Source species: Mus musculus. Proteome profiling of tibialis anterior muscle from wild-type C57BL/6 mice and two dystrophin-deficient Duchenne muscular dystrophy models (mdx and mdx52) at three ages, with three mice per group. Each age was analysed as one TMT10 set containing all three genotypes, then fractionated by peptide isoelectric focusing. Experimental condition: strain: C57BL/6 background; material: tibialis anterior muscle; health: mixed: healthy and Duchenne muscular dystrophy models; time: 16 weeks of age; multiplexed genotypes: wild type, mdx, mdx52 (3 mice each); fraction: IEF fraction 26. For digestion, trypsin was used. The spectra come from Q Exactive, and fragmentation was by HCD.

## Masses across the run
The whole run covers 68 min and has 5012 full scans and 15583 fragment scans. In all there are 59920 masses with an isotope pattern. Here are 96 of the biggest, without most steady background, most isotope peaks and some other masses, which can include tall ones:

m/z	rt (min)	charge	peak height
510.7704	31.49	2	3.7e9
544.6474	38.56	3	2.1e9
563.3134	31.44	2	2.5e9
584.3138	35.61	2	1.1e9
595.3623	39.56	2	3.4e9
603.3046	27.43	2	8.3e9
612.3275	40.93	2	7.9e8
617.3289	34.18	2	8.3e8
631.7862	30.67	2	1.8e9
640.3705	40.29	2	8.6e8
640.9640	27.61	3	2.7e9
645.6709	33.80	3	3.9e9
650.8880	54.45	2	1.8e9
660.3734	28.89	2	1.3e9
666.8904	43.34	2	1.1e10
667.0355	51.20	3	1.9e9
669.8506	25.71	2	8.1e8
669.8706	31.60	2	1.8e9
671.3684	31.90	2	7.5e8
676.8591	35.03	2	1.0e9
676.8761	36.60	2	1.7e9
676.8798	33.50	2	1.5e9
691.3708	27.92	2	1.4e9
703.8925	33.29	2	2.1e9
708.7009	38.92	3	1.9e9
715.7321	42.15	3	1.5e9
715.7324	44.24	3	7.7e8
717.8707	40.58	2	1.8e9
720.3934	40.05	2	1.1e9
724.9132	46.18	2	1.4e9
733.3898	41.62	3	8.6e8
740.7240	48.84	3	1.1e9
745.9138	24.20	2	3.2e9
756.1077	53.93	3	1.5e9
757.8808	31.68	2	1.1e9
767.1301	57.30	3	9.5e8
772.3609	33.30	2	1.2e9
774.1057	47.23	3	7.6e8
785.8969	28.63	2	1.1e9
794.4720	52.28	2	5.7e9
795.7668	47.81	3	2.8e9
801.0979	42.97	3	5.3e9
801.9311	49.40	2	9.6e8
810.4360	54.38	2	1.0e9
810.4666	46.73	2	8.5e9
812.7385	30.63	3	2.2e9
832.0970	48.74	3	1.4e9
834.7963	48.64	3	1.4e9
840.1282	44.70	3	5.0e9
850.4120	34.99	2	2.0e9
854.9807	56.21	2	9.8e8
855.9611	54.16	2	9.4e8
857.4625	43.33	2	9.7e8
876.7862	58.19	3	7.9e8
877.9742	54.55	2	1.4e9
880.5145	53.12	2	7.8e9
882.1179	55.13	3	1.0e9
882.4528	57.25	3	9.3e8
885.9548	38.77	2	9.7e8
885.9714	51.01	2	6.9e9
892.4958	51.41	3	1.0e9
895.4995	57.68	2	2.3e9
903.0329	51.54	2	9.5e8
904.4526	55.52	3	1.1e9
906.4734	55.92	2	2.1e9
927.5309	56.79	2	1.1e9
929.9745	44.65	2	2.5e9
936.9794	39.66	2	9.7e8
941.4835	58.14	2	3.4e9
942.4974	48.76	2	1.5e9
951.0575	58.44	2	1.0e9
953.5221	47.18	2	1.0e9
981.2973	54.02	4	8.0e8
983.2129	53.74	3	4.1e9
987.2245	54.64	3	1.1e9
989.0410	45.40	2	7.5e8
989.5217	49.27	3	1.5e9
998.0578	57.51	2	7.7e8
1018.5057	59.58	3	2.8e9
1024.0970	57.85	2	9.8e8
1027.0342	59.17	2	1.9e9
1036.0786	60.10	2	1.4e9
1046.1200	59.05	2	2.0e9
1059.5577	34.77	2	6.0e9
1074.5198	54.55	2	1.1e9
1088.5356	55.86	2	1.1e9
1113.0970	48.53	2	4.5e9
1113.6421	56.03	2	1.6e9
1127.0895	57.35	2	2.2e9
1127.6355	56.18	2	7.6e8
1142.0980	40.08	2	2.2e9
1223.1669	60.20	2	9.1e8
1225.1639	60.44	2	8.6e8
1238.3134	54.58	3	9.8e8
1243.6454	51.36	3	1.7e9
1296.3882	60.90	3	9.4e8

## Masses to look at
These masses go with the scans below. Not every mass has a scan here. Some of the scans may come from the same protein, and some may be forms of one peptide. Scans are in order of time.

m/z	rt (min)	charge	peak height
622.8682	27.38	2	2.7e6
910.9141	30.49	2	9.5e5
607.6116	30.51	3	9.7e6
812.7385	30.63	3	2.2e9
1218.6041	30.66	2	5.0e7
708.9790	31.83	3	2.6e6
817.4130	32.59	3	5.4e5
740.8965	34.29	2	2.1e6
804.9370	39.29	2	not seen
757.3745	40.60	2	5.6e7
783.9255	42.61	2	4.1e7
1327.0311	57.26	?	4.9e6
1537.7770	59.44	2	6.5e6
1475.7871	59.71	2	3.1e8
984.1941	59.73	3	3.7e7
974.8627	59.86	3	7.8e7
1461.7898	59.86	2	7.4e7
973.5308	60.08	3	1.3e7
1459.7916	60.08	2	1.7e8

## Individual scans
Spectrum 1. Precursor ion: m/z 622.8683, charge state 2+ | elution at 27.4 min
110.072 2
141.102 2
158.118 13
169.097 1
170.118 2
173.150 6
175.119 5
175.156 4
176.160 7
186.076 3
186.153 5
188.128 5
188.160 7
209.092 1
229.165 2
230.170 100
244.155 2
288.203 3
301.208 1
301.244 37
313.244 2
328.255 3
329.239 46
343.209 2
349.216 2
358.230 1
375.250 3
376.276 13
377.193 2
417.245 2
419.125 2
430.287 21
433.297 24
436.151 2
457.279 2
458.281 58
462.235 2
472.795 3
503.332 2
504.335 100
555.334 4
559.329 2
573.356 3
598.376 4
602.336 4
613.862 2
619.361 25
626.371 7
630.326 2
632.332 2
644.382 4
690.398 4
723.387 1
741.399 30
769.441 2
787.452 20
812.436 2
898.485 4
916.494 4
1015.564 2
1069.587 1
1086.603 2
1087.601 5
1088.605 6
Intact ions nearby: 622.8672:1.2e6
Assignments:
376.276  y1
433.297  y2
504.335  y3
619.361  y4
690.398  y5
787.452  y6
916.494  y7
329.239  b1
458.281  b2
555.334  b3
626.371  b4
741.399  b5
812.436  b6
602.336  y4-17
898.485  y7-18
723.387  b5-18
301.244  a1
430.287  a2
598.376  a4
613.862  p-18^2
141.102  int PA-28
169.097  int PA
230.170  intact tag
Top hit: (tmt)-VEPAN(deam)AGK(tmt)
Confidence: confident, 99%
Protein: Titin (Ttn, A2ASS6)

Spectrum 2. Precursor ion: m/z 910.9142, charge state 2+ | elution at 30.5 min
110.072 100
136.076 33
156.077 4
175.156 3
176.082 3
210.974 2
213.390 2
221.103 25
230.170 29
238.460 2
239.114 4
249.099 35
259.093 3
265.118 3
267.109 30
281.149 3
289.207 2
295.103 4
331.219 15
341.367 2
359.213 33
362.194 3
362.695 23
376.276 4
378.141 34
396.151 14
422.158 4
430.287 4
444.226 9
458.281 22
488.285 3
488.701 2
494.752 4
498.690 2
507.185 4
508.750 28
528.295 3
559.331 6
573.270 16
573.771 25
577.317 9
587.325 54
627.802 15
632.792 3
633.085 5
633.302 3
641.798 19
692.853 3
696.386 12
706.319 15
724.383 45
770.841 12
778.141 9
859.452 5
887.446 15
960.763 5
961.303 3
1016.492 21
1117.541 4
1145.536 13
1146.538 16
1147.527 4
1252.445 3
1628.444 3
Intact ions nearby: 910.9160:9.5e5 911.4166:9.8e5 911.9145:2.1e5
Assignments:
281.149  y2
359.213  b1
458.281  b2
587.325  b3
724.383  b4
887.446  b5
1016.492  b6
508.750  b6^2
1145.536  b7
573.270  b7^2
641.798  b8^2
706.319  b9^2
770.841  b10^2
632.792  b8-18^2
331.219  a1
430.287  a2
559.331  a3
696.386  a4
859.452  a5
1117.541  a7
239.114  int EH-28
249.099  int EH-18
259.093  int EE
267.109  int EH
378.141  int EEH-18
396.151  int EEH
422.158  int YEE
110.072  imm(H)
136.076  imm(Y)
230.170  intact tag
1146.538  b7 isotope
Top hit: (tmt)-EVEHYEEHEEYV
Confidence: confident, 99%
Protein: Titin (Ttn, A2ASS6)

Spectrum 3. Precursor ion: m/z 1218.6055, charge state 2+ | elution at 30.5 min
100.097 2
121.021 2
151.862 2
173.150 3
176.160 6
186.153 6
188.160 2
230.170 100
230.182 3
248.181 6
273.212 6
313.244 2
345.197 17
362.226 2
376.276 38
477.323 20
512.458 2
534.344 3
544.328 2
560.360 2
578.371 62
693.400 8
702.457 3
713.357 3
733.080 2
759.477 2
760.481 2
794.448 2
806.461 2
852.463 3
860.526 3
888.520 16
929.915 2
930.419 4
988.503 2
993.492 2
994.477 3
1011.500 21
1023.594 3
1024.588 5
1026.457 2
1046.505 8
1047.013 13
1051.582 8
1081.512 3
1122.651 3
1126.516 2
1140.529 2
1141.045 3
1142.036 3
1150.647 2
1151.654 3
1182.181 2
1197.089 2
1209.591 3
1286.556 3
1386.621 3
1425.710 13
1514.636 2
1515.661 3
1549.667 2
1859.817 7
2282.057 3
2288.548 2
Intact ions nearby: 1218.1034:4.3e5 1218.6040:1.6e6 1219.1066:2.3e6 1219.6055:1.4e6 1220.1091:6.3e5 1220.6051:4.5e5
Assignments:
376.276  y1
477.323  y2
578.371  y3
693.400  y4
794.448  y5
1011.500  y7
1126.516  y8
1286.556  y9
1046.505  y14^2
345.197  b1
702.457  b2
759.477  b3
888.520  b4
1051.582  b5
1150.647  b6
1425.710  b8
713.357  b8^2
929.915  b12^2
560.360  y3-18
993.492  y7-18
994.477  y7-17
860.526  a4
1023.594  a5
1122.651  a6
1209.591  p-18^2
544.328  int K(tmt)GE
230.170  intact tag
930.419  b12^2 isotope
1047.013  y14^2 isotope
1151.654  b6 isotope
Top hit: (tmt)-DK(tmt)GEYVC(cam)DC(cam)GTDTTK(tmt)
Confidence: confident, 99%
Protein: Titin (Ttn, A2ASS6)

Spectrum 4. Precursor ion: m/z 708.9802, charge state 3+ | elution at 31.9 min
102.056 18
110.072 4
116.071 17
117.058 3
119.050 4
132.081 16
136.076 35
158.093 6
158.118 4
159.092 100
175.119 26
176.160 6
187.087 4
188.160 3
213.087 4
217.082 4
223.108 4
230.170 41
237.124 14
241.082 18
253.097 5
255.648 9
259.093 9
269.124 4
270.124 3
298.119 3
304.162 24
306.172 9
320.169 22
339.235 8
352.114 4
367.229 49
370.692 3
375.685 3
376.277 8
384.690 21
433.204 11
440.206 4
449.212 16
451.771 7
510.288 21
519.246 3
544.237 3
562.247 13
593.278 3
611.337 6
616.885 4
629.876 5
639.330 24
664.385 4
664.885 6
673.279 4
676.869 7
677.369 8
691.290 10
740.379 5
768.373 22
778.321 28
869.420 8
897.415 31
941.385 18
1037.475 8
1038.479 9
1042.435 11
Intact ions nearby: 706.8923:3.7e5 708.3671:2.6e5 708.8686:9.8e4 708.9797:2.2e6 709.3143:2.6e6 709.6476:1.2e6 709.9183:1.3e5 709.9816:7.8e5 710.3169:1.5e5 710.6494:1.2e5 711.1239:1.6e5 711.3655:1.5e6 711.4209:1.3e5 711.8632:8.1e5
Assignments:
175.119  y1
304.162  y2
433.204  y3
562.247  y4
691.290  y5
778.321  y6
941.385  y7
1042.435  y8
367.229  b1
510.288  b2
255.648  b2^2
639.330  b3
320.169  b3^2
768.373  b4
384.690  b4^2
897.415  b5
449.212  b5^2
158.093  y1-17
544.237  y4-18
673.279  y5-18
375.685  b4-18^2
440.206  b5-18^2
339.235  a1
611.337  a3
740.379  a4
869.420  a5
217.082  int SE
241.082  int EE-18
259.093  int EE
102.056  imm(E)
110.072  imm(H)
136.076  imm(Y)
159.092  imm(W)
230.170  intact tag
Top hit: (tmt)-HE(me)EEEWTYSEEEER
Confidence: fairly confident, 90%
Protein: Titin (Ttn, A2ASS6)

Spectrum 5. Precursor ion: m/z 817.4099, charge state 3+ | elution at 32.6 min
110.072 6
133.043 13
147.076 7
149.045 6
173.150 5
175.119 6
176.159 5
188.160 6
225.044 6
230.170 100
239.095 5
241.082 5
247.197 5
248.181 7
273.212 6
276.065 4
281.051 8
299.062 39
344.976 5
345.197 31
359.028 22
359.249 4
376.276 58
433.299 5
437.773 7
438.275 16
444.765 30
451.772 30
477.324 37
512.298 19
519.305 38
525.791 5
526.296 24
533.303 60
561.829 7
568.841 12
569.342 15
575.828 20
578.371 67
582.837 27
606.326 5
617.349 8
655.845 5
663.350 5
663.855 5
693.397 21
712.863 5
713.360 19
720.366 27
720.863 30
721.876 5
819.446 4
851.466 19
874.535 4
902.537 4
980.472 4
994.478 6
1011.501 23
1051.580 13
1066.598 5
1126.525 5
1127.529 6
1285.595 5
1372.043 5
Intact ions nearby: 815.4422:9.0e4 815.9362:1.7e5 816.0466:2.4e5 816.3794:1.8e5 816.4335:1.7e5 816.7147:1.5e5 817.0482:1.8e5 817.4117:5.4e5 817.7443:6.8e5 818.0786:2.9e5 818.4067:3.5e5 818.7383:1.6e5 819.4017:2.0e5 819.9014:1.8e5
Against scan 3, the neutral mass is about 14.01 Da heavier. Shared peaks include that scan's b1, y1, y2, y3, y4, y7 and y8. Shifted by that mass, divided by the ion's charge: scan 3's b4 to 902.537, b8^2 to 720.366.
Assignments:
376.276  y1
477.324  y2
578.371  y3
693.397  y4
851.466  y6
1011.501  y7
1126.525  y8
345.197  b1
902.537  b4
451.772  b4^2
533.303  b5^2
582.837  b6^2
720.366  b8^2
359.249  y1-17
994.478  y7-17
874.535  a4
276.065  int C(cam)D
133.043  imm(C(cam))
230.170  intact tag
720.863  b8^2 isotope
1127.529  y8 isotope
Top hit: (tmt)-DK(tmt)GE(me)YVC(cam)DC(cam)GTDTTK(tmt)
Confidence: leaning, 70%
Close rivals: (tmt)-DK(tmt)GEYVC(cam)D(me)C(cam)GTDTTK(tmt) (doubtful, 15%)
The site of the modification is ambiguous.
Protein: Titin (Ttn, A2ASS6)

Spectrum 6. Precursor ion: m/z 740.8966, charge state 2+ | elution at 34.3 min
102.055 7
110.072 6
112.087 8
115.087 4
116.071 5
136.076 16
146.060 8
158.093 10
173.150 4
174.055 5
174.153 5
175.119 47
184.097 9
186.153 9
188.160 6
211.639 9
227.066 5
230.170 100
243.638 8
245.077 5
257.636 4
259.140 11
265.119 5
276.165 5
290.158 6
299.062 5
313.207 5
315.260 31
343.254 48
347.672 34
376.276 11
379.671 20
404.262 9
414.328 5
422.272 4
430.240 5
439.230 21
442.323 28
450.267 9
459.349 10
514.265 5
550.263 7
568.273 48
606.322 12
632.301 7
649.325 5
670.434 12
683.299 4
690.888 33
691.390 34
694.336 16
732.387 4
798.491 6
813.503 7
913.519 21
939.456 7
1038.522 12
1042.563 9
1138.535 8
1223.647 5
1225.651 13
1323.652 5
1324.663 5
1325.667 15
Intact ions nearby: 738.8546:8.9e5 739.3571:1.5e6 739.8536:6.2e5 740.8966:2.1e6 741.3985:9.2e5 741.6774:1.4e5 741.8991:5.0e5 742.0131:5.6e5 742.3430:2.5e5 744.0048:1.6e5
Assignments:
175.119  y1
276.165  y2
439.230  y3
568.273  y4
683.299  y5
1138.535  y8
343.254  b1
442.323  b2
670.434  b3
798.491  b4
913.519  b5
1042.563  b6
158.093  y1-17
259.140  y2-17
550.263  y4-18
315.260  a1
414.328  a2
732.387  p-17^2
102.055  imm(E)
112.087  imm(R-17)
136.076  imm(Y)
230.170  intact tag
Top hit: (tmt)-IVK(succ)QDEYTR
Confidence: fairly confident, 90%
Protein: Titin (Ttn, A2ASS6)

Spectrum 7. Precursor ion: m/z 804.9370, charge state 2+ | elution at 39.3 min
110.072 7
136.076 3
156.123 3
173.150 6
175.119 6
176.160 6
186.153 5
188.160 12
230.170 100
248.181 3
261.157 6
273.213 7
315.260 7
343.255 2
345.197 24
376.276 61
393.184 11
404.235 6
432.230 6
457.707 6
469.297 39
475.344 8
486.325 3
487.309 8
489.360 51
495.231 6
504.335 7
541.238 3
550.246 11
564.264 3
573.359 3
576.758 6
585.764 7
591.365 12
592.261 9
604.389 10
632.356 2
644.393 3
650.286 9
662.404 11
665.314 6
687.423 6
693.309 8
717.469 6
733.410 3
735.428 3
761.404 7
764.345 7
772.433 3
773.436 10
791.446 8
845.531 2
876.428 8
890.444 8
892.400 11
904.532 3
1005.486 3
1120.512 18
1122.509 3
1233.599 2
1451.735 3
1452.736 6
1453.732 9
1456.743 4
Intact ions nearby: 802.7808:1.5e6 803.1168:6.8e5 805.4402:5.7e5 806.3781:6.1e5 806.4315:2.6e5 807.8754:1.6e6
Assignments:
376.276  y1
489.360  y2
604.389  y3
717.469  y4
845.531  y5
345.197  b1
432.230  b2
592.261  b3
693.309  b4
764.345  b5
892.400  b6
1005.486  b7
1120.512  b8
1233.599  b9
404.235  a2
564.264  a3
665.314  a4
230.170  intact tag
Top hit: (tmt)-DSC(cam)TAQLN(deam)IK(tmt)
Confidence: confident, 99%
Protein: Titin (Ttn, A2ASS6)

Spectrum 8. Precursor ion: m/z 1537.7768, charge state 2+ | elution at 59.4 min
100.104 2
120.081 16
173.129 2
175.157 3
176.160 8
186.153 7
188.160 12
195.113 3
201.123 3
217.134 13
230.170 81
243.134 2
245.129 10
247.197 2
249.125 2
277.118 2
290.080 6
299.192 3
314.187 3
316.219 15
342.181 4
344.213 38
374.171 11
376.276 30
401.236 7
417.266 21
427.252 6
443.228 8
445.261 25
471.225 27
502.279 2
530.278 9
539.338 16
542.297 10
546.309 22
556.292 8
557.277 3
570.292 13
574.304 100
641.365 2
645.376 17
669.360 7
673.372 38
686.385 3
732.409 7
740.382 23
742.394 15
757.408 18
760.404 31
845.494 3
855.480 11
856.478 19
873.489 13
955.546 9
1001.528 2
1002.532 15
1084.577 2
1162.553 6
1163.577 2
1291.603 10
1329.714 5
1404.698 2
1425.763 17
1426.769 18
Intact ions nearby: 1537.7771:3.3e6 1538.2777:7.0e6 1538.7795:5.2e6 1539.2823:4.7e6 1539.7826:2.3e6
Assignments:
376.276  y1
539.338  y2
757.408  y3
856.478  y4
955.546  y5
1425.763  y9
344.213  b1
445.261  b2
574.304  b3
673.372  b4
760.404  b5
873.489  b6
1002.532  b7
1162.553  b8
1291.603  b9
1404.698  b10
740.382  y3-17
427.252  b2-18
556.292  b3-18
557.277  b3-17
742.394  b5-18
855.480  b6-18
316.219  a1
417.266  a2
546.309  a3
645.376  a4
732.409  a5
845.494  a6
173.129  int SL-28
195.113  int PP
201.123  int SL
217.134  int PF-28
243.134  int LE
245.129  int PF
249.125  int FE-28
277.118  int FE
290.080  int EC(cam)
342.181  int PPF
374.171  int PFE
443.228  int TPPF
471.225  int PPFE
570.292  int PPFEV
669.360  int PPFEVV
120.081  imm(F)
230.170  intact tag
1426.769  y9 isotope
Top hit: (tmt)-NTEVSLEC(cam)ELSGTPPFEVVW(diox)YK(tmt)
Confidence: fairly confident, 90%
Protein: Titin (Ttn, A2ASS6)

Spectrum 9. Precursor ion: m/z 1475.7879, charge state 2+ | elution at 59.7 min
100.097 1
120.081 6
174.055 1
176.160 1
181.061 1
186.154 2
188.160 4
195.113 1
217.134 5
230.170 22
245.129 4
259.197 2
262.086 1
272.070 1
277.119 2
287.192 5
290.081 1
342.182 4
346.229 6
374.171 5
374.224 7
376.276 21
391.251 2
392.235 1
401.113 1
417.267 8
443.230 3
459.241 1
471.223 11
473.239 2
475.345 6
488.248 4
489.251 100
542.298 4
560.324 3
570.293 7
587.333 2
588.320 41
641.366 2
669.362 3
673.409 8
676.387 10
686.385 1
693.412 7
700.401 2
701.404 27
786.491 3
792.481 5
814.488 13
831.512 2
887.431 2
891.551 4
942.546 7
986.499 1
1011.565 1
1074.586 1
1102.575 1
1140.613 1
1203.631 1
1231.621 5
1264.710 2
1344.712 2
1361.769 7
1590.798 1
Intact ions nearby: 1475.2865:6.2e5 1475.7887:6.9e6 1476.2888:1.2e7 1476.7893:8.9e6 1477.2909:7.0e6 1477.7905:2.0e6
Assignments:
376.276  y1
475.345  y2
693.412  y3
792.481  y4
891.551  y5
1264.710  y8
1361.769  y9
287.192  b1
374.224  b2
489.251  b3
588.320  b4
701.404  b5
814.488  b6
942.546  b7
1102.575  b8
1231.621  b9
1344.712  b10
676.387  y3-17
259.197  a1
346.229  a2
560.324  a4
673.409  a5
786.491  a6
1074.586  a8
1203.631  a9
195.113  int PP
217.134  int PF-28
245.129  int PF
262.086  int C(cam)E-28
272.070  int C(cam)E-18
277.119  int FE
290.081  int C(cam)E
342.182  int PPF
374.171  int PFE
443.230  int TPPF
471.223  int PPFE
473.239  int PFEV
570.293  int PPFEV
669.362  int PPFEVV
120.081  imm(F)
230.170  intact tag
Top hit: (tmt)-GSDVILQC(cam)EISGTPPFEVVW(diox)VK(tmt)
Confidence: fairly confident, 90%
Protein: Titin (Ttn, A2ASS6)

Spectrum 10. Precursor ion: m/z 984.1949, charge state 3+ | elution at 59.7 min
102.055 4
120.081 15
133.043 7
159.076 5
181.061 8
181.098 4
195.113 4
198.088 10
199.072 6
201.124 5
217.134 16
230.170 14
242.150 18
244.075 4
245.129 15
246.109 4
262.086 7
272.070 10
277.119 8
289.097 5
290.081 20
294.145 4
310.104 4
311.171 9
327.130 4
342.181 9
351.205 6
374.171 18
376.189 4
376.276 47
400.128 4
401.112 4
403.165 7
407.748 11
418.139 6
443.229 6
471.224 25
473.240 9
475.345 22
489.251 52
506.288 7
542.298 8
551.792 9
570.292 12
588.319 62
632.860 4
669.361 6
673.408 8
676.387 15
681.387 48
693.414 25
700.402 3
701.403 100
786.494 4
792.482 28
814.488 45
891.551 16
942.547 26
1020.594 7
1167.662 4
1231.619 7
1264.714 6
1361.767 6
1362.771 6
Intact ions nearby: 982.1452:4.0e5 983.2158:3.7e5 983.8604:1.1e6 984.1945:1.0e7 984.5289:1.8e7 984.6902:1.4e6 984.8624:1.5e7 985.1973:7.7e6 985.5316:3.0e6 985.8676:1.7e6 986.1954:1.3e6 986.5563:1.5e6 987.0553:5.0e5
The same neutral mass as scan 9, at another charge and at about the same time. Shared peaks include that scan's b9, y1, y2, y3, y4, y5, y8 and y9.
Assignments:
376.276  y1
475.345  y2
693.414  y3
792.482  y4
891.551  y5
1020.594  y6
1167.662  y7
1264.714  y8
632.860  y8^2
1361.767  y9
681.387  y9^2
489.251  b3
588.319  b4
701.403  b5
814.488  b6
942.547  b7
1231.619  b9
676.387  y3-17
673.408  a5
786.494  a6
159.076  int GT
195.113  int PP
201.124  int IS
217.134  int PF-28
242.150  int LQ
245.129  int PF
246.109  int SGT
262.086  int C(cam)E-28
272.070  int C(cam)E-18
277.119  int FE
289.097  int QC(cam)
290.081  int C(cam)E
342.181  int PPF
374.171  int PFE
376.189  int FEV
400.128  int QC(cam)E-18
403.165  int C(cam)EI
418.139  int QC(cam)E
443.229  int TPPF
471.224  int PPFE
473.240  int PFEV
570.292  int PPFEV
669.361  int PPFEVV
102.055  imm(E)
120.081  imm(F)
133.043  imm(C(cam))
230.170  intact tag
1362.771  y9 isotope
Top hit: (tmt)-GSDVILQC(cam)EISGTPPFEVVW(diox)VK(tmt)
Confidence: fairly confident, 90%
Protein: Titin (Ttn, A2ASS6)

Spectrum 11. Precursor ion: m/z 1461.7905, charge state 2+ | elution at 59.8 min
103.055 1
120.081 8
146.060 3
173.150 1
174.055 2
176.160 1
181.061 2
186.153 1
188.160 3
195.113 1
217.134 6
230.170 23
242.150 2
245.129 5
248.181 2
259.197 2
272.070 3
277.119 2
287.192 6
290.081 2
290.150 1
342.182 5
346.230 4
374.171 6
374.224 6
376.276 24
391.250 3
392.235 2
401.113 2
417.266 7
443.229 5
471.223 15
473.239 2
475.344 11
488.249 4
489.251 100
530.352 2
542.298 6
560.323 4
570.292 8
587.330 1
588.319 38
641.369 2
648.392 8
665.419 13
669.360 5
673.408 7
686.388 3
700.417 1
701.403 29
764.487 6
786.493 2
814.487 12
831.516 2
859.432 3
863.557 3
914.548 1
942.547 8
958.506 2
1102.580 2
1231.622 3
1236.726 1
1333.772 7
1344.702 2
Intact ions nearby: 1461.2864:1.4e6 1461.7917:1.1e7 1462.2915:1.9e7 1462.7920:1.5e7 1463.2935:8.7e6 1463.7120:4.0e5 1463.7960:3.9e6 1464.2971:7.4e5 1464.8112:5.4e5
Compared with scan 9, the neutral mass is about 27.99 Da lighter. The peaks in common include scan 9's b5, b6, b7, b8, b9, b10, y1 and y2. Shifted by that mass: scan 9's y3 to 665.419, y4 to 764.487, y5 to 863.557, y8 to 1236.726, y9 to 1333.772.
Assignments:
376.276  y1
475.344  y2
665.419  y3
764.487  y4
863.557  y5
1236.726  y8
1333.772  y9
287.192  b1
374.224  b2
489.251  b3
588.319  b4
701.403  b5
814.487  b6
942.547  b7
1102.580  b8
1231.622  b9
1344.702  b10
648.392  y3-17
259.197  a1
346.230  a2
560.323  a4
673.408  a5
786.493  a6
914.548  a7
195.113  int PP
217.134  int PF-28
242.150  int LQ
245.129  int PF
272.070  int C(cam)E-18
277.119  int FE
290.081  int C(cam)E
290.150  int VW(kyn)
342.182  int PPF
374.171  int PFE
443.229  int TPPF
471.223  int PPFE
473.239  int PFEV
570.292  int PPFEV
669.360  int PPFEVV
120.081  imm(F)
230.170  intact tag
Top hit: (tmt)-GSDVILQC(cam)EISGTPPFEVVW(kyn)VK(tmt)
Confidence: fairly confident, 90%
Protein: Titin (Ttn, A2ASS6)

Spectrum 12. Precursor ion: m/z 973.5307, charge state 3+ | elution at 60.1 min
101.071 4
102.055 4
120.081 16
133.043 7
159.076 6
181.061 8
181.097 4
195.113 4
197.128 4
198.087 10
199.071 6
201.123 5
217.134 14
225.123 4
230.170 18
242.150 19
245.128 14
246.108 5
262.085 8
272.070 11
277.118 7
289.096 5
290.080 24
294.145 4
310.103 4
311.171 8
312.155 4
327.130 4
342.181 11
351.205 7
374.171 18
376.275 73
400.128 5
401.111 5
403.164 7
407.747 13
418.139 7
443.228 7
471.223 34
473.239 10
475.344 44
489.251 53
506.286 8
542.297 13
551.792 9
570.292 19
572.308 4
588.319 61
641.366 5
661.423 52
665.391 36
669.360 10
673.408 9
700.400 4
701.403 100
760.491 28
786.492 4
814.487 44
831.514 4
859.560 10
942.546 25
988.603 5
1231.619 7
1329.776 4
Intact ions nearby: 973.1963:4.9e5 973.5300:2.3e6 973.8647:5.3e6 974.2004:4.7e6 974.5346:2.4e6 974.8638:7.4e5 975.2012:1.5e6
Against scan 11, this peptide measures about 4.00 Da lighter. Recurring here: scan 11's b3, b4, b5, b6, b7, b9, y1 and y2. Shifted by that mass: that scan's y3 to 661.423, y4 to 760.491, y5 to 859.560, y9 to 1329.776.
Assignments:
376.275  y1
475.344  y2
661.423  y3
760.491  y4
859.560  y5
988.603  y6
1329.776  y9
665.391  y9^2
489.251  b3
588.319  b4
701.403  b5
814.487  b6
942.546  b7
1231.619  b9
673.408  a5
786.492  a6
159.076  int GT
195.113  int PP
201.123  int IS
217.134  int PF-28
242.150  int LQ
245.128  int PF
246.108  int SGT
262.085  int C(cam)E-28
272.070  int C(cam)E-18
277.118  int FE
289.096  int QC(cam)
290.080  int C(cam)E
342.181  int PPF
374.171  int PFE
400.128  int QC(cam)E-18
403.164  int C(cam)EI
418.139  int QC(cam)E
443.228  int TPPF
471.223  int PPFE
473.239  int PFEV
570.292  int PPFEV
572.308  int PFEVV
669.360  int PPFEVV
101.071  imm(Q)
102.055  imm(E)
120.081  imm(F)
133.043  imm(C(cam))
230.170  intact tag
Top hit: (tmt)-GSDVILQC(cam)EISGTPPFEVVWVK(tmt)
Confidence: confident, 99%
Protein: Titin (Ttn, A2ASS6)

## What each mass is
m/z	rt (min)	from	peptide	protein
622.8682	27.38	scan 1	(tmt)-VEPAN(deam)AGK(tmt)	Ttn
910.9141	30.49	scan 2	(tmt)-EVEHYEEHEEYV	Ttn
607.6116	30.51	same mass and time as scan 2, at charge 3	(tmt)-EVEHYEEHEEYV	Ttn
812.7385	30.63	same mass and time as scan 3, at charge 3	(tmt)-DK(tmt)GEYVC(cam)DC(cam)GTDTTK(tmt)	Ttn
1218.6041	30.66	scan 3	(tmt)-DK(tmt)GEYVC(cam)DC(cam)GTDTTK(tmt)	Ttn
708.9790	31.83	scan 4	(tmt)-HE(me)EEEWTYSEEEER	Ttn
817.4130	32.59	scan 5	(tmt)-DK(tmt)GE(me)YVC(cam)DC(cam)GTDTTK(tmt) (site uncertain)	Ttn
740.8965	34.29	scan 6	(tmt)-IVK(succ)QDEYTR	Ttn
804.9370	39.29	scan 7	(tmt)-DSC(cam)TAQLN(deam)IK(tmt)	Ttn
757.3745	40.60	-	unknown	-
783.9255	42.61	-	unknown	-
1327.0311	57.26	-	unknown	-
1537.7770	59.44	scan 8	(tmt)-NTEVSLEC(cam)ELSGTPPFEVVW(diox)YK(tmt)	Ttn
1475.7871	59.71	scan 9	(tmt)-GSDVILQC(cam)EISGTPPFEVVW(diox)VK(tmt)	Ttn
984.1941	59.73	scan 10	(tmt)-GSDVILQC(cam)EISGTPPFEVVW(diox)VK(tmt)	Ttn
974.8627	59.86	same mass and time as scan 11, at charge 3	(tmt)-GSDVILQC(cam)EISGTPPFEVVW(kyn)VK(tmt)	Ttn
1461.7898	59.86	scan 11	(tmt)-GSDVILQC(cam)EISGTPPFEVVW(kyn)VK(tmt)	Ttn
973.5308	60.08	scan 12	(tmt)-GSDVILQC(cam)EISGTPPFEVVWVK(tmt)	Ttn
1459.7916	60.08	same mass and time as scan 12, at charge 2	(tmt)-GSDVILQC(cam)EISGTPPFEVVWVK(tmt)	Ttn

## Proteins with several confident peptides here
- Scans 1, 2, 3, 4, 5, 6, 7, 8, 9, 10, 11 and 12: 8 peptides of Titin (Ttn, A2ASS6). These scans cover residues 6419-6440, 6561-6568, 7360-7381, 8204-8212, 9122-9131, 10369-10382, 10649-10660 and 13516-13530 of its 35213 residues.